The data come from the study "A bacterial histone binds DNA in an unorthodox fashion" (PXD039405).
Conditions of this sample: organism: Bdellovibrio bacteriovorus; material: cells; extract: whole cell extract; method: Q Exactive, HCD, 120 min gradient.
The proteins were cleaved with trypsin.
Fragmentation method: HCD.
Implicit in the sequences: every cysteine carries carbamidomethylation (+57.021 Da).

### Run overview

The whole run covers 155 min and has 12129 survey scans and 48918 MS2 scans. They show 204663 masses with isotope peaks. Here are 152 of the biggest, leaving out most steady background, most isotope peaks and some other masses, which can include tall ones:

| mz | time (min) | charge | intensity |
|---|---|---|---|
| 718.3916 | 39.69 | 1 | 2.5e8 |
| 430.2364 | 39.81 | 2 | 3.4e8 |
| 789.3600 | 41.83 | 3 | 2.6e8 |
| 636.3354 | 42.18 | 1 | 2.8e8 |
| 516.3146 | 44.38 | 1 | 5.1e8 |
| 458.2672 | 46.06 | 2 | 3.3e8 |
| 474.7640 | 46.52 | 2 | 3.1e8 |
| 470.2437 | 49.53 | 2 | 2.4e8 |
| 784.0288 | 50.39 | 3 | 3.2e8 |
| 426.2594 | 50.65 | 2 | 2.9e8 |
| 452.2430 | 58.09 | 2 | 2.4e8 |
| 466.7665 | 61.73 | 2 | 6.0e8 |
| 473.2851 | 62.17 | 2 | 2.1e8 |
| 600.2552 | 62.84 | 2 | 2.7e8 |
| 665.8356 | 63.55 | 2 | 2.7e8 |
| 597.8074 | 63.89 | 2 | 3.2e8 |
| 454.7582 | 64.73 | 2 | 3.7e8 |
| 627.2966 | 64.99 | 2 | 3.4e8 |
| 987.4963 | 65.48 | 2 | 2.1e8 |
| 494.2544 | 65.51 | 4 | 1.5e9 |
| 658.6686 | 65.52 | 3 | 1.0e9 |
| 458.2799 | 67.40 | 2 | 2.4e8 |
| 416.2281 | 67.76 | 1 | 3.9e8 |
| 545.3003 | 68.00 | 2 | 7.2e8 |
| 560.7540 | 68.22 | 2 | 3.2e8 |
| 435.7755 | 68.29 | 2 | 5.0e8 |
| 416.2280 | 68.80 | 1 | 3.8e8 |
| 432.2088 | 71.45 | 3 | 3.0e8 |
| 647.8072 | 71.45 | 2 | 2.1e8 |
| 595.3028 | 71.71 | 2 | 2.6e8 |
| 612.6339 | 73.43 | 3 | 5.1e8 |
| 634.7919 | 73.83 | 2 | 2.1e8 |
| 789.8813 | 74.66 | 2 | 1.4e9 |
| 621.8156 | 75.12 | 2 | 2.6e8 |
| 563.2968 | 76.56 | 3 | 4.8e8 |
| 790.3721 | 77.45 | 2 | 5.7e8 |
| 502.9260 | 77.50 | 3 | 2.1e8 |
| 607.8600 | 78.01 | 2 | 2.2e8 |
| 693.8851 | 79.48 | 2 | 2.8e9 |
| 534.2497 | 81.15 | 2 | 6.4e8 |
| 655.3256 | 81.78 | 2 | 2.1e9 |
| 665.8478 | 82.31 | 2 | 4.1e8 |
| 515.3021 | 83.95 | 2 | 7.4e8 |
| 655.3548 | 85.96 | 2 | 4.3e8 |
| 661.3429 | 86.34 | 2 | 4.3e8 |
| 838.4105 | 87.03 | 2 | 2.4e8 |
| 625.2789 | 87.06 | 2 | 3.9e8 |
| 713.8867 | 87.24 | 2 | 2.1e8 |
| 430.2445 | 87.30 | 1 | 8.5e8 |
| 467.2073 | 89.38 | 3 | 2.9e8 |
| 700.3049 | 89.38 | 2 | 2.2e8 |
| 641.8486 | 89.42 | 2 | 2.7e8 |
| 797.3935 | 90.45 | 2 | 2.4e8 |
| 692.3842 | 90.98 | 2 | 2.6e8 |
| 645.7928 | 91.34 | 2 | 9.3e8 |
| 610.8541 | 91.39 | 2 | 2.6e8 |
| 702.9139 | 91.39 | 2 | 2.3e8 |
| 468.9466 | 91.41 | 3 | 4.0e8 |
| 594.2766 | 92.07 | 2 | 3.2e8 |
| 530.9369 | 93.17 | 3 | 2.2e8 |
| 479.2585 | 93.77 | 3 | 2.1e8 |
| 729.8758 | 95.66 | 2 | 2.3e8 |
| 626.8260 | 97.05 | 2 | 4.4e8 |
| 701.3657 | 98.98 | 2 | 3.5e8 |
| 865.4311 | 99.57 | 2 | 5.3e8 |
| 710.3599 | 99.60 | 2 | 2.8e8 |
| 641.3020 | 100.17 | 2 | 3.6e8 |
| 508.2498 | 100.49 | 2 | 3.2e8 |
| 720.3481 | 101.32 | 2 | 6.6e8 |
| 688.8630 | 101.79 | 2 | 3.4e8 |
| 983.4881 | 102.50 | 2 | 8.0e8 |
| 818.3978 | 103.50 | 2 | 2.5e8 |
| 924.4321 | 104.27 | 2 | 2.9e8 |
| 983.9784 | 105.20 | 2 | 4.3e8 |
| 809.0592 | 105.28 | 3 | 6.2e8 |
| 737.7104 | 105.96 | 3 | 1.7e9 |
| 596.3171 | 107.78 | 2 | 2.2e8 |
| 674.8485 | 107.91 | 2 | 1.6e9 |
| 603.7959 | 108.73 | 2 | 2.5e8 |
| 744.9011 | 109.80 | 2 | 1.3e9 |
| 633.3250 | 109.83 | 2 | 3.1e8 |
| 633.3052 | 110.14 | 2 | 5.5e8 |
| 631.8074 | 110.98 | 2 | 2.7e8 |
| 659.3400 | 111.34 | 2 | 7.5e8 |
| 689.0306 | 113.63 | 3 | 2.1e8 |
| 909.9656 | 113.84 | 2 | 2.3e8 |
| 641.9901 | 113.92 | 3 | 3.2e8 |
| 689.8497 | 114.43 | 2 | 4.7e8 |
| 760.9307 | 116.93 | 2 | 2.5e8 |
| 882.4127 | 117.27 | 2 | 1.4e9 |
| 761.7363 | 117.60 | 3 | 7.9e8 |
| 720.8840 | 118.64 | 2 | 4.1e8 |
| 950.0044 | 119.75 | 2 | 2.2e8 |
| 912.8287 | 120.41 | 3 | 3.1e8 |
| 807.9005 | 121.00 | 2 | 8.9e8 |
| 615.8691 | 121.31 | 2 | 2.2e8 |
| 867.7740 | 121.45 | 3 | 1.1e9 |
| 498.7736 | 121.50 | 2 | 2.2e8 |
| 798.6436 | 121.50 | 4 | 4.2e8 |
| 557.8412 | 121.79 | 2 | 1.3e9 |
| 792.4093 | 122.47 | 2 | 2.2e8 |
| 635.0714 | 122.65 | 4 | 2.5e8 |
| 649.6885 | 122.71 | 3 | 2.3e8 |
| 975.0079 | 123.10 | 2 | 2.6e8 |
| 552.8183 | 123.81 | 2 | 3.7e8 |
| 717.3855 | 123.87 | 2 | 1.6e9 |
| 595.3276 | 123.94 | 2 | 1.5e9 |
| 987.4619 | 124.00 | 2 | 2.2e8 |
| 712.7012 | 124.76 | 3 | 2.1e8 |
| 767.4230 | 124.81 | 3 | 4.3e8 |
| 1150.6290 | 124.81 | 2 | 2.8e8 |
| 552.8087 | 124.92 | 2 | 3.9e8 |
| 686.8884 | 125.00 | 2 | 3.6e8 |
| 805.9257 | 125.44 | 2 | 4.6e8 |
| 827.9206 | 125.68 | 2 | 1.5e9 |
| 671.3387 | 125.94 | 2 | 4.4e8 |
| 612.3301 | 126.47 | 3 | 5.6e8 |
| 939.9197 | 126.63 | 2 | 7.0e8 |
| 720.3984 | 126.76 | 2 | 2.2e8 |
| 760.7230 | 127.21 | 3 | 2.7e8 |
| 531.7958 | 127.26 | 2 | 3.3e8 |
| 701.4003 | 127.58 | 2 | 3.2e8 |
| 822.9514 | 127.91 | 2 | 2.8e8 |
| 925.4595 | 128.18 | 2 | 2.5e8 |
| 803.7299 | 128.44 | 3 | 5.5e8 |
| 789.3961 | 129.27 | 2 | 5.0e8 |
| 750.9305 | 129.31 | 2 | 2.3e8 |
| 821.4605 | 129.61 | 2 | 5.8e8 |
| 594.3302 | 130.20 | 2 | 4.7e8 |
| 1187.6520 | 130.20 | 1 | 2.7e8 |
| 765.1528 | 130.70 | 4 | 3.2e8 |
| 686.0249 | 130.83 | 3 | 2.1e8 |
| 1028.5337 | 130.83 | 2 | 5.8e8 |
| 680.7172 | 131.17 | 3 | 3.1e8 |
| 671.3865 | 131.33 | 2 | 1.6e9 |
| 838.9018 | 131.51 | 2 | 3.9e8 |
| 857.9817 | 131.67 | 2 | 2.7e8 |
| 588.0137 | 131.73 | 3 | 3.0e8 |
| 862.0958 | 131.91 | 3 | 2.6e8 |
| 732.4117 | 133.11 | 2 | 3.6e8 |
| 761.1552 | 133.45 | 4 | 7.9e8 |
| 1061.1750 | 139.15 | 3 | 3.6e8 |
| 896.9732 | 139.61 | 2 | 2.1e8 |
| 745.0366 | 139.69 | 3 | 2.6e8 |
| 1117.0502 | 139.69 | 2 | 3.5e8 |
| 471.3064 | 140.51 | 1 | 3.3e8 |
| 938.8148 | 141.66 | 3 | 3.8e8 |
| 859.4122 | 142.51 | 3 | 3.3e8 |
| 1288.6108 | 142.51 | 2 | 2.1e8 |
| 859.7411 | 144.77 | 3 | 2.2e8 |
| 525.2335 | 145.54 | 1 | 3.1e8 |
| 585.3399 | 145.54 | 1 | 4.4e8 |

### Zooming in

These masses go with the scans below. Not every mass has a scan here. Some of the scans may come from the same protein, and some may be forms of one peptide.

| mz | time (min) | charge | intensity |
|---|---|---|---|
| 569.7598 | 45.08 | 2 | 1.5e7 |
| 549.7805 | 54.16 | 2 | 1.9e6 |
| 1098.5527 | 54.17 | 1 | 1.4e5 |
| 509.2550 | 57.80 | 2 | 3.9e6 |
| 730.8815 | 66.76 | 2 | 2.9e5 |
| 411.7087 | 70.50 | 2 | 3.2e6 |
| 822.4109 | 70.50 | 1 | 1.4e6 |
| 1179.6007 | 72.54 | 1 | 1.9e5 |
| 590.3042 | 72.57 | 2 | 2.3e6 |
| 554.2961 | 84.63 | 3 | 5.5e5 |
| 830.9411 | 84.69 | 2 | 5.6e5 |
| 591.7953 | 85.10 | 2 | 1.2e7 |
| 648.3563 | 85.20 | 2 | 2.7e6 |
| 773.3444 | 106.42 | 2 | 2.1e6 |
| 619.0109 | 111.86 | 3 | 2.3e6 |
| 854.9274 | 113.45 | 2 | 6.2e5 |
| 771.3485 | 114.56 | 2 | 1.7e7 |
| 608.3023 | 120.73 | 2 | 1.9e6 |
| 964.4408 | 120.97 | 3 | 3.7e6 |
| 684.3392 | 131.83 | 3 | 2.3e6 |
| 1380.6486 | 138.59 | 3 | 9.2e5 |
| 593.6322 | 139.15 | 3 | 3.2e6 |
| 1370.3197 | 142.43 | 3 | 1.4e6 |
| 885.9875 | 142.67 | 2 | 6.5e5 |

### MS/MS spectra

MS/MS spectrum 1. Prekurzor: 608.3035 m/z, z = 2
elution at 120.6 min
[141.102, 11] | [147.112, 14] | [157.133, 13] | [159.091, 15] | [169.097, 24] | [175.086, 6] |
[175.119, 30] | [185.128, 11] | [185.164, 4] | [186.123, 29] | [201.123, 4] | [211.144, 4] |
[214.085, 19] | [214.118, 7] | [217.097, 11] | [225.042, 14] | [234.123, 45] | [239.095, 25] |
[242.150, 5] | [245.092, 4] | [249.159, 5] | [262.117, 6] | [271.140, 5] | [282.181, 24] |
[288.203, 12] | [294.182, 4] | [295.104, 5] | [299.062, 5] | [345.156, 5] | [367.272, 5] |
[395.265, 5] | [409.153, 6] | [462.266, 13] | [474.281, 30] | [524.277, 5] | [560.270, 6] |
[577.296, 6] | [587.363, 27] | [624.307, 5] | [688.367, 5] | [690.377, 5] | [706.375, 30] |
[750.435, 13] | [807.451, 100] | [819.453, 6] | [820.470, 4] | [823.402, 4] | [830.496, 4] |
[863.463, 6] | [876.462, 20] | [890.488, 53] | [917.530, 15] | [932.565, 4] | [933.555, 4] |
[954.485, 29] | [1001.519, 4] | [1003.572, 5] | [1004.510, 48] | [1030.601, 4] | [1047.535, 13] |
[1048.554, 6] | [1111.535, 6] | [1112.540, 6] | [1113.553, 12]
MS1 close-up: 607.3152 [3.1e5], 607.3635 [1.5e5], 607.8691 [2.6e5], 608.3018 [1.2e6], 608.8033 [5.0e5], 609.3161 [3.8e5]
Proposed peptide: NFM[+15.9949]GYLWIR
Certainty: secure
Fragment annotation: y1 at 175.12 | y2 at 288.20 | y3 at 474.28 | y4 at 587.36 | y4²⁺ at 294.18 | y5 at 750.44 | y6 at 807.45 | y7 at 954.49 | b2 at 262.12 | b3 at 409.15 | y7-CH4SO at 890.49 | b2-NH3 at 245.09 | b3-CH4SO at 345.16 | a2 at 234.12 | imm(W) at 159.09

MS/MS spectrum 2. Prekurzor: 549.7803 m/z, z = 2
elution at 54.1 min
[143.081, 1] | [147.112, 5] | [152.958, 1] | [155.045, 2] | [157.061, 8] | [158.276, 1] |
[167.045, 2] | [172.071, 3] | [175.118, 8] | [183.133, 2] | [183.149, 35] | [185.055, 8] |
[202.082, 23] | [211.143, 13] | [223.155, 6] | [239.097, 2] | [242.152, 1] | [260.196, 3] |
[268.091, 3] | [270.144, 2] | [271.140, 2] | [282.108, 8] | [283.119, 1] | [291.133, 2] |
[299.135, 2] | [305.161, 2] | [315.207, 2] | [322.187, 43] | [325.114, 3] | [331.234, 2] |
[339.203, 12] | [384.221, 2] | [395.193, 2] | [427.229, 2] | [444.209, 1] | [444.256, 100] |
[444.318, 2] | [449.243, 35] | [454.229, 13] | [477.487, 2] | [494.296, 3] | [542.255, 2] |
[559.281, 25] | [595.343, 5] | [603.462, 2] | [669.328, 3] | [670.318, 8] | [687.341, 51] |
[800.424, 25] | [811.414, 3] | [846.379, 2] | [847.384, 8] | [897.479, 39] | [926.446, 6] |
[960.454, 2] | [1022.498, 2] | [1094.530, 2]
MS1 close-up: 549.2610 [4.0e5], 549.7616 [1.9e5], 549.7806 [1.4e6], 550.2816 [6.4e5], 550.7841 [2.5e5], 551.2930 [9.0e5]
Proposed peptide: SNPLQDPATR
Certainty: secure
Fragment annotation: y1 at 175.12 | y4 at 444.26 | y5 at 559.28 | y6 at 687.34 | y7 at 800.42 | y8 at 897.48 | y8²⁺ at 449.24 | b2 at 202.08 | b3 at 299.14 | y4-NH3 at 427.23 | y5-NH3 at 542.26 | y6-H2O at 669.33 | y6-NH3 at 670.32 | b2-NH3 at 185.06 | b3-NH3 at 282.11 | b4-NH3 at 395.19 | a3 at 271.14 | PL-CO internal at 183.15 | PL internal at 211.14 | LQ internal at 242.15 | PAT internal at 270.14 | PLQ internal at 339.20 | PLQD internal at 454.23
Likely also present: GNDTDTYALK (2+, m/z 549.26): y1 at 147.11 | b2 at 172.07 | y2 at 260.20 | y3 at 331.23 | y4 at 494.30 | y5 at 595.34 | y7 at 811.41 | y8 at 926.45

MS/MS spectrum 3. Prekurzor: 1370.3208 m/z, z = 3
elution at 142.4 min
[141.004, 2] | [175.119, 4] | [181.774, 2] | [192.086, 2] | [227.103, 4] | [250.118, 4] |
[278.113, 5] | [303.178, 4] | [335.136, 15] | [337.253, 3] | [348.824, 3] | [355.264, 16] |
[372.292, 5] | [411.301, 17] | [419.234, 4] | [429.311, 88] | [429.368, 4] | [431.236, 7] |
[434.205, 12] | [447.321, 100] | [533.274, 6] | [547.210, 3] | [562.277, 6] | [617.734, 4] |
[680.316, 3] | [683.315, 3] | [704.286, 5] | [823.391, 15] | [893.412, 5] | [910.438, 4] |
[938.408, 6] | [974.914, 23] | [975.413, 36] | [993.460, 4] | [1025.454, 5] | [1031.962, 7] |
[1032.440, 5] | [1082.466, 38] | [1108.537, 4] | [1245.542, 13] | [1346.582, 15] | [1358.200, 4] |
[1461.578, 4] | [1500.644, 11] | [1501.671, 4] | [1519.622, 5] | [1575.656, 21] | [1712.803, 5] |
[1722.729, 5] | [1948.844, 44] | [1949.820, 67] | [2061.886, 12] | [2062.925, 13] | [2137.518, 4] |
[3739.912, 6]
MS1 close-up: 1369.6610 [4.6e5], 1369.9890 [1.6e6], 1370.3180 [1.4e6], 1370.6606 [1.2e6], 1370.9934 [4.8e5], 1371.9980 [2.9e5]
Proposed peptide: not identified

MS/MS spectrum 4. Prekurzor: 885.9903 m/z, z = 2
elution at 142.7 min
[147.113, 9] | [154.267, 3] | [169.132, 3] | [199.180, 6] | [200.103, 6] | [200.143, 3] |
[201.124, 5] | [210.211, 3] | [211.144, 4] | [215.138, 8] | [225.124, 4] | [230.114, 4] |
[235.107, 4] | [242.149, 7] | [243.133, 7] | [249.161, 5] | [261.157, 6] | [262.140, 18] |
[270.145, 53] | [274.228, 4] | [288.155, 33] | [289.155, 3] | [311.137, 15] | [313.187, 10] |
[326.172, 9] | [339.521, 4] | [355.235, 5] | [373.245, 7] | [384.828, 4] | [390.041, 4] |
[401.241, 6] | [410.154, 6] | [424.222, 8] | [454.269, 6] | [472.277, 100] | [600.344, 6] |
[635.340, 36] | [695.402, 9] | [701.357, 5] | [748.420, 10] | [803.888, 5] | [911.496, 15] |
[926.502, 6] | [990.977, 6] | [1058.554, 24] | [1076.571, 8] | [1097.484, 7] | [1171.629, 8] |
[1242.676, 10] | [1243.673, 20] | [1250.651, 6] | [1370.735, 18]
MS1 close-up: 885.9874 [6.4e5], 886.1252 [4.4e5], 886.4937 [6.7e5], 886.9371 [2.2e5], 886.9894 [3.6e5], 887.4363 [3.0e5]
Proposed peptide: SSLIQALFYLYPIDK
Certainty: secure
Fragment annotation: y1 at 147.11 | y2 at 262.14 | y4 at 472.28 | y5 at 635.34 | y6 at 748.42 | y8 at 1058.55 | y9 at 1171.63 | y10 at 1242.68 | y11 at 1370.74 | b3 at 288.16 | b4 at 401.24 | y4-H2O at 454.27 | b3-H2O at 270.15 | b7-H2O at 695.40 | a4 at 373.25 | QA internal at 200.10 | SL internal at 201.12 | PI internal at 211.14 | IQ internal at 242.15 | LF internal at 261.16 | FY internal at 311.14 | IQA internal at 313.19 | PID internal at 326.17 | LIQ internal at 355.24 | LFY internal at 424.22

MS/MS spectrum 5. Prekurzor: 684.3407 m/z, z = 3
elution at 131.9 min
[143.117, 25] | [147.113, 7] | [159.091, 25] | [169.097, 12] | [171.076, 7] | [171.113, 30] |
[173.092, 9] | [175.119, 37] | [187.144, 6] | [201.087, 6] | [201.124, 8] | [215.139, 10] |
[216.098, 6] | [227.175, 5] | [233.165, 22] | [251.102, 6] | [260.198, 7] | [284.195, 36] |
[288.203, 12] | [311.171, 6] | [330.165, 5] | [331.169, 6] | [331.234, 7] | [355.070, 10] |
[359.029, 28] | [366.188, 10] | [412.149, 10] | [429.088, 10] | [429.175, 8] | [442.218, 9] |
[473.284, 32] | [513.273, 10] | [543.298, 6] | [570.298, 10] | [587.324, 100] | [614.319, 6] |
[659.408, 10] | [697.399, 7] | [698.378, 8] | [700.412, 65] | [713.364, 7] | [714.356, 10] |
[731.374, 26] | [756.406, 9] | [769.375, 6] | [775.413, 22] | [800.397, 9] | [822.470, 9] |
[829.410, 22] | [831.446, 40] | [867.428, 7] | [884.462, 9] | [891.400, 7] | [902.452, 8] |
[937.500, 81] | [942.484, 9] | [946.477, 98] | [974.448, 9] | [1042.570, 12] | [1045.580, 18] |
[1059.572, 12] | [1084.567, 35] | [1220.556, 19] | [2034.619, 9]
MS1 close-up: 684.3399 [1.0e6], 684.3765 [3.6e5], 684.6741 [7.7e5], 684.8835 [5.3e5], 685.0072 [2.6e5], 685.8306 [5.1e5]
Proposed peptide: TPVNTFACTLDMLNGQLR
Certainty: secure
Fragment annotation: y1 at 175.12 | y2 at 288.20 | y4 at 473.28 | y5 at 587.32 | y6 at 700.41 | y7 at 831.45 | y8 at 946.48 | y9 at 1059.57 | b5 at 513.27 | b7 at 731.37 | b8 at 891.40 | b11 at 1220.56 | y5-NH3 at 570.30 | b7-H2O at 713.36 | b7-NH3 at 714.36 | b9-H2O at 974.45 | a2 at 171.11 | TL-CO internal at 187.14 | TL internal at 215.14 | NT internal at 216.10 | PVN internal at 311.17 | TLD internal at 330.17

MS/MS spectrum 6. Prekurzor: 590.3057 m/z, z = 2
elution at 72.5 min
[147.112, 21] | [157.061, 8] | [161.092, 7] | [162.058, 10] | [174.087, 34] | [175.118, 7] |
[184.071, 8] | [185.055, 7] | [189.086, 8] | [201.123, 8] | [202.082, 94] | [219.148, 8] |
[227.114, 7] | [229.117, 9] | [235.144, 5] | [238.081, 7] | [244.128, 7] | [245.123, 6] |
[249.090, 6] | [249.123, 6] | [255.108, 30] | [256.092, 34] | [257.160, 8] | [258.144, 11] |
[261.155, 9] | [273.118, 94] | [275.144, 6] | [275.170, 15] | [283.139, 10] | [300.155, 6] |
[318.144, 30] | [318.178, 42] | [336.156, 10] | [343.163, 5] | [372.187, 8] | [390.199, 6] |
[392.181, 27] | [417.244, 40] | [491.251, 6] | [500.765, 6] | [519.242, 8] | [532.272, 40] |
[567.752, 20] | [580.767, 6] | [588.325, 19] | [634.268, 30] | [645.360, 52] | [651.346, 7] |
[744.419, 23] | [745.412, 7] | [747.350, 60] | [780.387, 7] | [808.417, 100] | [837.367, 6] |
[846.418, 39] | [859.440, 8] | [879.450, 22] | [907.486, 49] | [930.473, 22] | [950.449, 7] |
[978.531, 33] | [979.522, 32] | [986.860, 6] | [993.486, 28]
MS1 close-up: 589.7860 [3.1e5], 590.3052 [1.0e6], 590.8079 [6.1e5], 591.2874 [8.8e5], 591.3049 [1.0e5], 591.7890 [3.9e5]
Proposed peptide: NSAVYLDVGNK
Certainty: secure
Fragment annotation: y1 at 147.11 | y2 at 261.16 | y3 at 318.18 | y4 at 417.24 | y5 at 532.27 | y6 at 645.36 | y7 at 808.42 | y8 at 907.49 | y9 at 978.53 | b2 at 202.08 | b3 at 273.12 | b4 at 372.19 | y2-NH3 at 244.13 | b2-H2O at 184.07 | b2-NH3 at 185.06 | b3-H2O at 255.11 | b3-NH3 at 256.09 | a2 at 174.09 | a3 at 245.12 | LD-CO internal at 201.12 | LD internal at 229.12 | SAV internal at 258.14 | YLD internal at 392.18 | VYLD internal at 491.25
Likely also present: STFVIDEDQK (2+, m/z 591.29): b2 at 189.09 | y2 at 275.17 | b3 at 336.16 | y3 at 390.20 | y4 at 519.24 | y5 at 634.27 | y6 at 747.35 | y7 at 846.42 | y8 at 993.49

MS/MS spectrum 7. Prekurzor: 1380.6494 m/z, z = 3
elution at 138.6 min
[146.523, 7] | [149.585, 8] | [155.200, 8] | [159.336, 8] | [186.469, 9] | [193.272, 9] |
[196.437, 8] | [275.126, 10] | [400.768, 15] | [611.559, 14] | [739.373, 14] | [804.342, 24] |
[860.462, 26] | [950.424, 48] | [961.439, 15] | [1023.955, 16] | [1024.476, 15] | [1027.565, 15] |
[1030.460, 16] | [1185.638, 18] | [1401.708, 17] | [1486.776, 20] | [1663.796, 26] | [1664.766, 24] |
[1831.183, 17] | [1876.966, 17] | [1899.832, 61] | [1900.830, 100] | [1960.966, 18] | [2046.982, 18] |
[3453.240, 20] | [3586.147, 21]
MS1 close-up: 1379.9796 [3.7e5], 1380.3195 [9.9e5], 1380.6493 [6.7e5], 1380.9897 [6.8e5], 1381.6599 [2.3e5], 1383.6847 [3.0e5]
Proposed peptide: GEIQYLRPVETDFDIVSEFPSEDDEEAFYQELLSK isolated at M+2
Certainty: uncertain
Fragment annotation: y8 at 1027.57 | y16 at 1899.83 | y16²⁺ at 950.42 | y17²⁺ at 1023.96 | b7 at 860.46 | b10 at 1185.64 | b12 at 1401.71 | b14 at 1663.80 | y16+i at 1900.83

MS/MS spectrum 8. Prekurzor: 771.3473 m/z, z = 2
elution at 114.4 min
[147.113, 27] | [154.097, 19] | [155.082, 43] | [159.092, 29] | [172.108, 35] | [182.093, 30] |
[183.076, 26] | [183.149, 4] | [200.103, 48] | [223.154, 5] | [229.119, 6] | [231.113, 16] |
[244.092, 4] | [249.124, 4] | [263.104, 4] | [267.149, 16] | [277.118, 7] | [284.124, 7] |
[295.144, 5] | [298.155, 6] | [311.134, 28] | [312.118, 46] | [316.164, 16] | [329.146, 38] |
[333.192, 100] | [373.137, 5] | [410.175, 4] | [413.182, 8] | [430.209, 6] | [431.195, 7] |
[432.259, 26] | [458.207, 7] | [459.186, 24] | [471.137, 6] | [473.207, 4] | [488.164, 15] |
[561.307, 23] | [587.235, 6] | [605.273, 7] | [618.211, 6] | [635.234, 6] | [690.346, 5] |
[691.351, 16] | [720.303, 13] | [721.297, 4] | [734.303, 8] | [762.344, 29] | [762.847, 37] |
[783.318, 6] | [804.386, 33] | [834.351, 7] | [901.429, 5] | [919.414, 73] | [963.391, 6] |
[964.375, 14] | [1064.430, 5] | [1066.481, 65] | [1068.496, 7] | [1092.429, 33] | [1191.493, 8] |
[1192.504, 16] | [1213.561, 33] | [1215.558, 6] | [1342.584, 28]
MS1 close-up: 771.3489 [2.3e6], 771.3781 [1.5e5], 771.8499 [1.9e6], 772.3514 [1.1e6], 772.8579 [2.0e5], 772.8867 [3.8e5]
Proposed peptide: QAEFFDNEEVWK
Certainty: secure
Fragment annotation: y1 at 147.11 | y2 at 333.19 | y3 at 432.26 | y4 at 561.31 | y5 at 690.35 | y6 at 804.39 | y7 at 919.41 | y8 at 1066.48 | y9 at 1213.56 | y10 at 1342.58 | b2 at 200.10 | b3 at 329.15 | y2-NH3 at 316.16 | b2-H2O at 182.09 | b2-NH3 at 183.08 | b3-H2O at 311.13 | b3-NH3 at 312.12 | b4-H2O at 458.21 | b4-NH3 at 459.19 | b5-H2O at 605.27 | b6-H2O at 720.30 | b7-H2O at 834.35 | b8-H2O at 963.39 | b8-NH3 at 964.38 | b9-H2O at 1092.43 | b10-H2O at 1191.49 | a2 at 172.11 | precursor-H2O²⁺ at 762.34 | EV internal at 229.12 | NE internal at 244.09 | EF-CO internal at 249.12 | FD internal at 263.10 | FF-CO internal at 267.15 | EF internal at 277.12 | FF internal at 295.14 | NEE internal at 373.14 | DNEE internal at 488.16 | imm(W) at 159.09 | precursor-H2O²⁺+i at 762.85

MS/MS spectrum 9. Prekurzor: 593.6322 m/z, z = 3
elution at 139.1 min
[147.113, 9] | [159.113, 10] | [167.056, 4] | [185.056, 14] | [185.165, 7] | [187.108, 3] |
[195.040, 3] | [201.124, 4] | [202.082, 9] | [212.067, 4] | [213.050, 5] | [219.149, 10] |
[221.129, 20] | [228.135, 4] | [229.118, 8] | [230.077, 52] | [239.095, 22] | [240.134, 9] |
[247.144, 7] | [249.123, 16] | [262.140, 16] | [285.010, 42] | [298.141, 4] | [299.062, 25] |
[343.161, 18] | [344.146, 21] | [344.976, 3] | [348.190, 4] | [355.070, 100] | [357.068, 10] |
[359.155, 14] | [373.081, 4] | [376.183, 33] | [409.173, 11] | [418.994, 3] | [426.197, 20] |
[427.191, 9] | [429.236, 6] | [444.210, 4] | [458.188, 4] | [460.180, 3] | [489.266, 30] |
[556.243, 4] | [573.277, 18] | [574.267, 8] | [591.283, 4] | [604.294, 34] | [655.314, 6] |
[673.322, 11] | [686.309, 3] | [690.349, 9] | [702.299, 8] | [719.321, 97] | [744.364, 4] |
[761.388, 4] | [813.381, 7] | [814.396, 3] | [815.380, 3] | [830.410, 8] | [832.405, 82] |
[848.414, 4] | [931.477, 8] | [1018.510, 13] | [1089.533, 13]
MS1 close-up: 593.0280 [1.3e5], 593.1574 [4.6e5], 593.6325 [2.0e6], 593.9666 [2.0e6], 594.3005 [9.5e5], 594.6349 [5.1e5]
Proposed peptide: DNLTFVASVIDDINDK
Certainty: favoured
Alternative assignments: DNLTFVASVLDDINDK [outside chance]
Mass alone cannot separate the I and L versions.
Fragment annotation (top candidate): y1 at 147.11 | y2 at 262.14 | y3 at 376.18 | y4 at 489.27 | y5 at 604.29 | y6 at 719.32 | y7 at 832.41 | y8 at 931.48 | y9 at 1018.51 | y10 at 1089.53 | b2 at 230.08 | b3 at 343.16 | b4 at 444.21 | b5 at 591.28 | b6 at 690.35 | b7 at 761.39 | b8 at 848.41 | y3-NH3 at 359.16 | y6-NH3 at 702.30 | y7-H2O at 814.40 | y7-NH3 at 815.38 | b2-H2O at 212.07 | b2-NH3 at 213.05 | b4-H2O at 426.20 | b6-NH3 at 673.32 | b7-NH3 at 744.36 | b8-H2O at 830.41 | a2 at 202.08 | SV-CO internal at 159.11 | SV internal at 187.11 | ID-CO internal at 201.12 | FV-CO internal at 219.15 | TF-CO internal at 221.13 | NL internal at 228.14 | ID internal at 229.12 | FV internal at 247.14 | TF internal at 249.12 | IDD internal at 344.15 | TFV internal at 348.19 | DDIN internal at 458.19

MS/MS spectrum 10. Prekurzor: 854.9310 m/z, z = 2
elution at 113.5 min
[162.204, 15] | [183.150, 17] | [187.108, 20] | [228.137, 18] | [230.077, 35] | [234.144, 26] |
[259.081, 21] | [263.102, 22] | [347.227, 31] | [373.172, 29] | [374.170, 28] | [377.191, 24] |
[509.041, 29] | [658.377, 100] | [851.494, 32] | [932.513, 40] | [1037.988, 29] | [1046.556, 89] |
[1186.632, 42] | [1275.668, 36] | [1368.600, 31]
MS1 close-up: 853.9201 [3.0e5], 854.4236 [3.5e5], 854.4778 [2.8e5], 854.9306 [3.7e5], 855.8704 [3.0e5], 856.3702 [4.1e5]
Proposed peptide: SGYTNPGQFVPDVISK
Certainty: probable
Fragment annotation: y2 at 234.14 | y3 at 347.23 | y6 at 658.38 | y11 at 1186.63

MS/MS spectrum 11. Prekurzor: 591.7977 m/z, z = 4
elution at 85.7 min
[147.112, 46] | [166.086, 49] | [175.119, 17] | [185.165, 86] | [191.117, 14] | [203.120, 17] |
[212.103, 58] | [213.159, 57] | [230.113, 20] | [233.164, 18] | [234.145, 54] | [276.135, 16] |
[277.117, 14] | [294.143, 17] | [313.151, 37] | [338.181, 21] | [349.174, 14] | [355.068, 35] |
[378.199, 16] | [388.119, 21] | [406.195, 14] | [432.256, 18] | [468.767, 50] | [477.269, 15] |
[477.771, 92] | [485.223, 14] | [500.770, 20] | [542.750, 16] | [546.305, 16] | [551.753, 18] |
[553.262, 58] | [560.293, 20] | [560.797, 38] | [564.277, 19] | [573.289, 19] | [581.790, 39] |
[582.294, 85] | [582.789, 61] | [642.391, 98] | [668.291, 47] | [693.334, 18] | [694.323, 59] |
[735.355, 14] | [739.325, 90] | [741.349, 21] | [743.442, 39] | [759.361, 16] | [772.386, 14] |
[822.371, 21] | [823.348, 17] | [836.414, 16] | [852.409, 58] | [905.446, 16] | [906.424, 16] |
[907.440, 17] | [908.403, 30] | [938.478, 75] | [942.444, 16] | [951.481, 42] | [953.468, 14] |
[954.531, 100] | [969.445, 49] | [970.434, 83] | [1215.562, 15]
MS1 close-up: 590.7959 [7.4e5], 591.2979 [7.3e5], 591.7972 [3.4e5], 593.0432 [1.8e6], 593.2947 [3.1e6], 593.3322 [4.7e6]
Proposed peptide: no confident match

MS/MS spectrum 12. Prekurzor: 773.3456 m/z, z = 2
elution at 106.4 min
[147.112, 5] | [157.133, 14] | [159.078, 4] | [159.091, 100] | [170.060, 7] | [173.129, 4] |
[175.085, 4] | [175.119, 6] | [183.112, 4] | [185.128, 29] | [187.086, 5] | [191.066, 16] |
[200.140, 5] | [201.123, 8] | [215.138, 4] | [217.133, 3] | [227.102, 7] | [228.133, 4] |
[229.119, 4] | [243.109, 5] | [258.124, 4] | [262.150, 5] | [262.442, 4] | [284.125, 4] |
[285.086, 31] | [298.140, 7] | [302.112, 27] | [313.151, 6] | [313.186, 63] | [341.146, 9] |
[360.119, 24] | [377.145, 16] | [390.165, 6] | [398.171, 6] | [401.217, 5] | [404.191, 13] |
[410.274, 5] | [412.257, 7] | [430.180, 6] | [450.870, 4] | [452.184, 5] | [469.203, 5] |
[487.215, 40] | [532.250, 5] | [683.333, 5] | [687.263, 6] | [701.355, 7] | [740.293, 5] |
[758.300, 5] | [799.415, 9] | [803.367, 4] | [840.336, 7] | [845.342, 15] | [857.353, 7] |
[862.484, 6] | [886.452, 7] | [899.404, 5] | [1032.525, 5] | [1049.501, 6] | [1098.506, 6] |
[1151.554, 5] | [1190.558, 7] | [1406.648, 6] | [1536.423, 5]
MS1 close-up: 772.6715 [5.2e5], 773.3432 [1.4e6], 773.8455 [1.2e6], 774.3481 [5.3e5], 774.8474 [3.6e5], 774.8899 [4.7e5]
Proposed peptide: ALQVSDSPENGAWDG
Certainty: secure
Fragment annotation: y2 at 191.07 | y3 at 377.15 | y8 at 845.34 | b2 at 185.13 | b3 at 313.19 | b4 at 412.26 | b11 at 1098.51 | b7-H2O at 683.33 | a2 at 157.13 | QV-CO internal at 200.14 | PE internal at 227.10 | QV internal at 228.13 | NGA internal at 243.11 | AW internal at 258.12 | WD internal at 302.11 | PEN internal at 341.15 | PENGA internal at 469.20 | imm(W) at 159.09

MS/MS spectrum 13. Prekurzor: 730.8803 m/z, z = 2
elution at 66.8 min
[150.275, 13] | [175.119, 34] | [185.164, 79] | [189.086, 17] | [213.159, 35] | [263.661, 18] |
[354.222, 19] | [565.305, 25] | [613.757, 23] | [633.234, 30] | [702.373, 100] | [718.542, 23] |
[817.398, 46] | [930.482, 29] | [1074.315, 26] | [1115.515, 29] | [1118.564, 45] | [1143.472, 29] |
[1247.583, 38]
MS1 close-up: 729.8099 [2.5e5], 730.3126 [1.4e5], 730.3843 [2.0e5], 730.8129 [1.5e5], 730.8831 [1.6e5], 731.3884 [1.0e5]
Proposed peptide: LVESTLDHVQYR isolated at M+1
Certainty: secure
Fragment annotation: y1 at 175.12 | y4 at 565.31 | y5 at 702.37 | y6 at 817.40 | y7 at 930.48 | y9 at 1118.56 | y10 at 1247.58 | b2 at 213.16 | a2 at 185.16 | ST internal at 189.09

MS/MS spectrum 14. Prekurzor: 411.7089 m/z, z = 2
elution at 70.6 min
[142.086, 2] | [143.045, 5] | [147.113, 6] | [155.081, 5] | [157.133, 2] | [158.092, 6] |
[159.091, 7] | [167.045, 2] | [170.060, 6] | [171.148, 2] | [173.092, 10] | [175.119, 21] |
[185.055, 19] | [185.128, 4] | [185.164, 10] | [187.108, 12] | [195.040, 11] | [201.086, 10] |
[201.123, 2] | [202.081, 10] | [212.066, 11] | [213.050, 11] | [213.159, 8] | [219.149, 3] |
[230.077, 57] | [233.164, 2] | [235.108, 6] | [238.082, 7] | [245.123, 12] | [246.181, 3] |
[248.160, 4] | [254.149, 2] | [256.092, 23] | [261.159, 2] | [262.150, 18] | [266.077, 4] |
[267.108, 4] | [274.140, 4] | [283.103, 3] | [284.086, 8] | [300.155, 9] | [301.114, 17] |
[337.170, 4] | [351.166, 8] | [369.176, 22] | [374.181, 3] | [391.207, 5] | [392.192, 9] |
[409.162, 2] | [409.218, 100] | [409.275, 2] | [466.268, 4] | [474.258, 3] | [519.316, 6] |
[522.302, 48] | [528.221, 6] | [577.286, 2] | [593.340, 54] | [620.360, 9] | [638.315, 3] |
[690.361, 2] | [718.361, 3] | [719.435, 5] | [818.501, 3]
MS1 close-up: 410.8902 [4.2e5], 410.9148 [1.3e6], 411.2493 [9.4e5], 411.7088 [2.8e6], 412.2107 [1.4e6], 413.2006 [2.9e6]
Proposed peptide: DNALFSR
Certainty: secure
Fragment annotation: y1 at 175.12 | y2 at 262.15 | y3 at 409.22 | y4 at 522.30 | y5 at 593.34 | b2 at 230.08 | b3 at 301.11 | y1-NH3 at 158.09 | y2-NH3 at 245.12 | y3-H2O at 391.21 | y3-NH3 at 392.19 | y6-NH3 at 690.36 | b2-H2O at 212.07 | b2-NH3 at 213.05 | b3-H2O at 283.10 | b3-NH3 at 284.09 | a2 at 202.08 | AL-CO internal at 157.13 | AL internal at 185.13 | LF-CO internal at 233.16 | FS internal at 235.11 | LF internal at 261.16

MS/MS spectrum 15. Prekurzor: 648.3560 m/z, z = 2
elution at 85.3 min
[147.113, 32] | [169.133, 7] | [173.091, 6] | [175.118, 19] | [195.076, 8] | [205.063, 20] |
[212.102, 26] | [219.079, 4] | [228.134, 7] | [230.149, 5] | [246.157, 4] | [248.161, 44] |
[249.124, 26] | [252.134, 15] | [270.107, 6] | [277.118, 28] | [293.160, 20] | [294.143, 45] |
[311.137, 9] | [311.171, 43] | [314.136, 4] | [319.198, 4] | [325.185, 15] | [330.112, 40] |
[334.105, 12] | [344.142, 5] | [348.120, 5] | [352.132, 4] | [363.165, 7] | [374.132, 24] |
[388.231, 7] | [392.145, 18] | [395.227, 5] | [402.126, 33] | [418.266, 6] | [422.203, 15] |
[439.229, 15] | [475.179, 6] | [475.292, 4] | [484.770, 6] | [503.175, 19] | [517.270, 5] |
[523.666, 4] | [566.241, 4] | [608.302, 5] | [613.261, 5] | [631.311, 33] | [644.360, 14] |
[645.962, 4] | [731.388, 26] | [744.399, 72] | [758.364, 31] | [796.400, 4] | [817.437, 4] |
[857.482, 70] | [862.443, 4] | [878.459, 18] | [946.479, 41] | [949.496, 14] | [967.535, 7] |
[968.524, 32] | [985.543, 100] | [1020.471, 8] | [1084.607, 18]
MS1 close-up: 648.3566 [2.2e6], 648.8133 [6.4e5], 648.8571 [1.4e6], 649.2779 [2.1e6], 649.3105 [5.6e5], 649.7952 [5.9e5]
Proposed peptide: NPVQIINEAAAR
Certainty: secure
Fragment annotation: y1 at 175.12 | y2 at 246.16 | y4 at 388.23 | y5 at 517.27 | y6 at 631.31 | y7 at 744.40 | y8 at 857.48 | y9 at 985.54 | y10 at 1084.61 | b2 at 212.10 | b3 at 311.17 | b4 at 439.23 | y9-H2O at 967.54 | y9-NH3 at 968.52 | b2-NH3 at 195.08 | b3-H2O at 293.16 | b3-NH3 at 294.14 | b4-NH3 at 422.20 | VQ internal at 228.13 | PVQ internal at 325.19

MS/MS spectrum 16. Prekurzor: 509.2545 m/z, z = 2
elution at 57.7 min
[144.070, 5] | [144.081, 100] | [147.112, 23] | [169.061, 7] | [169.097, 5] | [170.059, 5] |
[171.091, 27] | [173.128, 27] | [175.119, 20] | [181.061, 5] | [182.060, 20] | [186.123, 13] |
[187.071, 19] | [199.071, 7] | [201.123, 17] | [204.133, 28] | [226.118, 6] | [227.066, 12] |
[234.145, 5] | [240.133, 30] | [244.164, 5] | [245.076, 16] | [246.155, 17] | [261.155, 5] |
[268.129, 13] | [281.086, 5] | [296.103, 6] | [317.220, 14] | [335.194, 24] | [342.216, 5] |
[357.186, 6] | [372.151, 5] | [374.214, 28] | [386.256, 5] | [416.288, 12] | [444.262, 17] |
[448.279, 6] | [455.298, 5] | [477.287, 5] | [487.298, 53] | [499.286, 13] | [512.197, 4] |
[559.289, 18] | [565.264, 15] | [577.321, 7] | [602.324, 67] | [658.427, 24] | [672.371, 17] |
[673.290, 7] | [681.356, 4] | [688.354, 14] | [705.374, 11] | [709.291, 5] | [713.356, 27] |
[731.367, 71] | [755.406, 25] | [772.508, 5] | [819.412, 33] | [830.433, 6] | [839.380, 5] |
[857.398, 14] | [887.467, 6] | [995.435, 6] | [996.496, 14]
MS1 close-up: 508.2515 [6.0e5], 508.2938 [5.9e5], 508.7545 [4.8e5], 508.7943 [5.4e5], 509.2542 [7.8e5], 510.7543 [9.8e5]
Proposed peptide: EGVEDLQAR isolated at M+1
Certainty: probable
Fragment annotation: y1 at 175.12 | y2 at 246.16 | y3 at 374.21 | y4 at 487.30 | y5 at 602.32 | y6 at 731.37 | y7 at 830.43 | b2 at 187.07 | y3-NH3 at 357.19 | y6-H2O at 713.36 | b2-H2O at 169.06 | b3-H2O at 268.13 | b5-H2O at 512.20

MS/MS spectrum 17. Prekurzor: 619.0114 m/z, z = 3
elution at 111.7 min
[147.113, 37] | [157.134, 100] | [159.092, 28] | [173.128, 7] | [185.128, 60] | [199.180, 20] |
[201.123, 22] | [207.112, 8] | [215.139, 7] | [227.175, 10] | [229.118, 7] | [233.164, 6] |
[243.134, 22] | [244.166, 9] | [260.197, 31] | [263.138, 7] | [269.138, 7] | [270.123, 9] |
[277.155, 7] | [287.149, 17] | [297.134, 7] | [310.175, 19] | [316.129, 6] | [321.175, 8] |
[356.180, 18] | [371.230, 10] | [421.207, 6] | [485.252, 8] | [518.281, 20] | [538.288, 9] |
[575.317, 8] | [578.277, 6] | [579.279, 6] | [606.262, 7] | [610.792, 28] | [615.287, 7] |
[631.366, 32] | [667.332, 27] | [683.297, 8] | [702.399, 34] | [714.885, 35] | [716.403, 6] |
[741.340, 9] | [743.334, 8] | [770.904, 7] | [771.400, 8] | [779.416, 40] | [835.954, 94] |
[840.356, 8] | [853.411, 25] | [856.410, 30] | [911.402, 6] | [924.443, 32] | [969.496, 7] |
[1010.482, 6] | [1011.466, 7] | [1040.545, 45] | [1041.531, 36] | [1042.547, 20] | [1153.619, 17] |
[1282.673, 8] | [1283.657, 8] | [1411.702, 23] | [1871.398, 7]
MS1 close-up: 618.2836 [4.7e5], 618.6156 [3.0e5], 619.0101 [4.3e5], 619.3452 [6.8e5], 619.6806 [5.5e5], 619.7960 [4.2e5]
Proposed peptide: ALLEVRDENLALEELK
Certainty: secure
Fragment annotation: y1 at 147.11 | y2 at 260.20 | y4 at 518.28 | y5 at 631.37 | y6 at 702.40 | y12²⁺ at 714.89 | y13²⁺ at 779.42 | y14²⁺ at 835.95 | b2 at 185.13 | b9 at 1040.55 | b10 at 1153.62 | y3-H2O at 371.23 | a2 at 157.13 | LL-CO internal at 199.18 | EV-CO internal at 201.12 | LE-CO internal at 215.14 | LL internal at 227.18 | EV internal at 229.12 | LE internal at 243.13

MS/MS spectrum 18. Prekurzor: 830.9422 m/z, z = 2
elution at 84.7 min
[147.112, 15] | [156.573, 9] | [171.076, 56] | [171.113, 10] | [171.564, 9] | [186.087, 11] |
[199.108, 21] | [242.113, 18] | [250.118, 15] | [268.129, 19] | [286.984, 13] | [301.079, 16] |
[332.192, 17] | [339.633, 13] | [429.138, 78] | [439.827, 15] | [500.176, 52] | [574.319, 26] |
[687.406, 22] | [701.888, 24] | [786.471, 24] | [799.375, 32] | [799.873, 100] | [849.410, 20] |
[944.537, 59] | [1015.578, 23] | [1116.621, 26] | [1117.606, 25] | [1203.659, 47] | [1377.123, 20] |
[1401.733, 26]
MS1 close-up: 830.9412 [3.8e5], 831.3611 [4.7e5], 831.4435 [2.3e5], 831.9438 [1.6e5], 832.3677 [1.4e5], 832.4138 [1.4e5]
Proposed peptide: STAPTSTASAVIAEQVK
Certainty: secure
Fragment annotation: y1 at 147.11 | y5 at 574.32 | y6 at 687.41 | y7 at 786.47 | y9 at 944.54 | y10 at 1015.58 | y11 at 1116.62 | y12 at 1203.66 | b2-H2O at 171.08 | b3-H2O at 242.11

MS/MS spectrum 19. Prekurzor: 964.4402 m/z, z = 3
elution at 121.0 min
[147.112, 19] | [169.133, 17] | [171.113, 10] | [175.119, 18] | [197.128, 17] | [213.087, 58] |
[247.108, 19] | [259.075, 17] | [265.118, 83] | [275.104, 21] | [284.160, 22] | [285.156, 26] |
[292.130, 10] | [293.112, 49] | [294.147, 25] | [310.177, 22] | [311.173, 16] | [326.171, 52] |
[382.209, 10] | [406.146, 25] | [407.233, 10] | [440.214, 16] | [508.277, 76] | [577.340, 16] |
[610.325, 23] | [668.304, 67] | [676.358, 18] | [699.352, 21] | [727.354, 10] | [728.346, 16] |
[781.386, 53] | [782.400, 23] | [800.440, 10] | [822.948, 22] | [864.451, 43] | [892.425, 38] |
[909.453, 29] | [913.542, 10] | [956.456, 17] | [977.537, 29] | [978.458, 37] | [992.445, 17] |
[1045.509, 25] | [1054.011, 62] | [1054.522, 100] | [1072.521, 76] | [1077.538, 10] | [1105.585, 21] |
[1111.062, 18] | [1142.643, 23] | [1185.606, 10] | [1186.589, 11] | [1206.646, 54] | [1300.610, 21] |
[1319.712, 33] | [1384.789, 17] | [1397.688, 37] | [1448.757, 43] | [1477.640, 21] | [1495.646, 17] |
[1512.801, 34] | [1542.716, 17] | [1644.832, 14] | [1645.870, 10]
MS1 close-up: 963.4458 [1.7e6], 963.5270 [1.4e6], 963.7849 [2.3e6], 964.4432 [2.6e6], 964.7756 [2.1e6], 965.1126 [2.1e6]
Proposed peptide: EYMAGNFSHLAEGSPDIYQLCPTYK
Certainty: probable
Fragment annotation: y1 at 147.11 | y2 at 310.18 | y4 at 508.28 | y5 at 668.30 | y6 at 781.39 | y7 at 909.45 | y8 at 1072.52 | y9 at 1185.61 | y10 at 1300.61 | y11 at 1397.69 | y11²⁺ at 699.35 | b2 at 293.11 | y7-NH3 at 892.43 | y8-H2O at 1054.52 | b2-H2O at 275.10 | b3-H2O at 406.15 | a2 at 265.12 | PD internal at 213.09 | YQ internal at 292.13 | PDI internal at 326.17

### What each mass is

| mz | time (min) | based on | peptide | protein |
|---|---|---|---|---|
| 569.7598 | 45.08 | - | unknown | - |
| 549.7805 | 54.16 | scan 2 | SNPLQDPATR | Probable Enterochelin esterase (Q6MMK6) |
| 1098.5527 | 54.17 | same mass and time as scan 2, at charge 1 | SNPLQDPATR | Probable Enterochelin esterase (Q6MMK6) |
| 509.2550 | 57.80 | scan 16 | EGVEDLQAR isolated at M+1 | - |
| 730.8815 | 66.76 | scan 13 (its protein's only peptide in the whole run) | LVESTLDHVQYR isolated at M+1 | Uncharacterized protein (Q6MNI5) (rests on one peptide) |
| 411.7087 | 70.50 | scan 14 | DNALFSR | Transglycosylase SLT domain-containing protein (Q6MNM6) |
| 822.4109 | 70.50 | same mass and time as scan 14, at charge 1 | DNALFSR | Transglycosylase SLT domain-containing protein (Q6MNM6) |
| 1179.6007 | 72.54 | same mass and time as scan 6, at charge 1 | NSAVYLDVGNK | Probable Enterochelin esterase (Q6MMK6) |
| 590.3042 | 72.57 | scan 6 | NSAVYLDVGNK | Probable Enterochelin esterase (Q6MMK6) |
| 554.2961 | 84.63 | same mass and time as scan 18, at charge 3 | STAPTSTASAVIAEQVK | Uncharacterized protein (Q6MHI9) |
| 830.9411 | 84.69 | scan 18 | STAPTSTASAVIAEQVK | Uncharacterized protein (Q6MHI9) |
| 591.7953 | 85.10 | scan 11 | unknown | - |
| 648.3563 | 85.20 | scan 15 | NPVQIINEAAAR | Probable Enterochelin esterase (Q6MMK6) |
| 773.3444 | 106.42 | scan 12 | ALQVSDSPENGAWDG | Transglycosylase SLT domain-containing protein (Q6MNM6) |
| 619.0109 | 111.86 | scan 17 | ALLEVRDENLALEELK | Uncharacterized protein (Q6MHI9) |
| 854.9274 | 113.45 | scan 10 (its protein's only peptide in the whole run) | SGYTNPGQFVPDVISK | TonB-dependent siderophore receptor, putative (Q6MN69) (rests on one peptide) |
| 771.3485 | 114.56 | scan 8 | QAEFFDNEEVWK | Transglycosylase SLT domain-containing protein (Q6MNM6) |
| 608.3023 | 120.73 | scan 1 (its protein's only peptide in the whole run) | NFM[+15.9949]GYLWIR | gcvH (rests on one peptide) |
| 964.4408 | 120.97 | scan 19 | EYMAGNFSHLAEGSPDIYQLCPTYK | Transglycosylase SLT domain-containing protein (Q6MNM6) |
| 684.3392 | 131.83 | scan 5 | TPVNTFACTLDMLNGQLR | Transglycosylase SLT domain-containing protein (Q6MNM6) |
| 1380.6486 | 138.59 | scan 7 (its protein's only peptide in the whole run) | GEIQYLRPVETDFDIVSEFPSEDDEEAFYQELLSK isolated at M+2 (uncertain) | Thioesterase putative domain-containing protein (A0A1Z3N7H1), if the peptide is right (rests on one peptide) |
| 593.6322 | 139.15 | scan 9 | DNLTFVASVIDDINDK (I or L uncertain) | Transglycosylase SLT domain-containing protein (Q6MNM6) |
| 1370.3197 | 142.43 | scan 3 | unknown | - |
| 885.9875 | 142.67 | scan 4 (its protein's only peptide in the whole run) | SSLIQALFYLYPIDK | ABC-type multidrug transporter with fused ATPase and permease domains (Q6MK68) (rests on one peptide) |

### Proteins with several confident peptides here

- Scans 2, 6 and 15: 3 peptides of Probable Enterochelin esterase (Bd1622, Q6MMK6). These scans cover residues 32-41, 79-90 and 278-288 of its 340 residues.
- Scans 5, 8, 9, 12, 14 and 19: 6 peptides of Transglycosylase SLT domain-containing protein (Bd1220, Q6MNM6). These scans cover residues 47-62, 88-112, 175-192, 194-200 and 239-265 of its 265 residues.
- Scans 17 and 18: 2 peptides of Uncharacterized protein (Bd3553, Q6MHI9). These scans cover residues 27-43 and 152-167 of its 312 residues.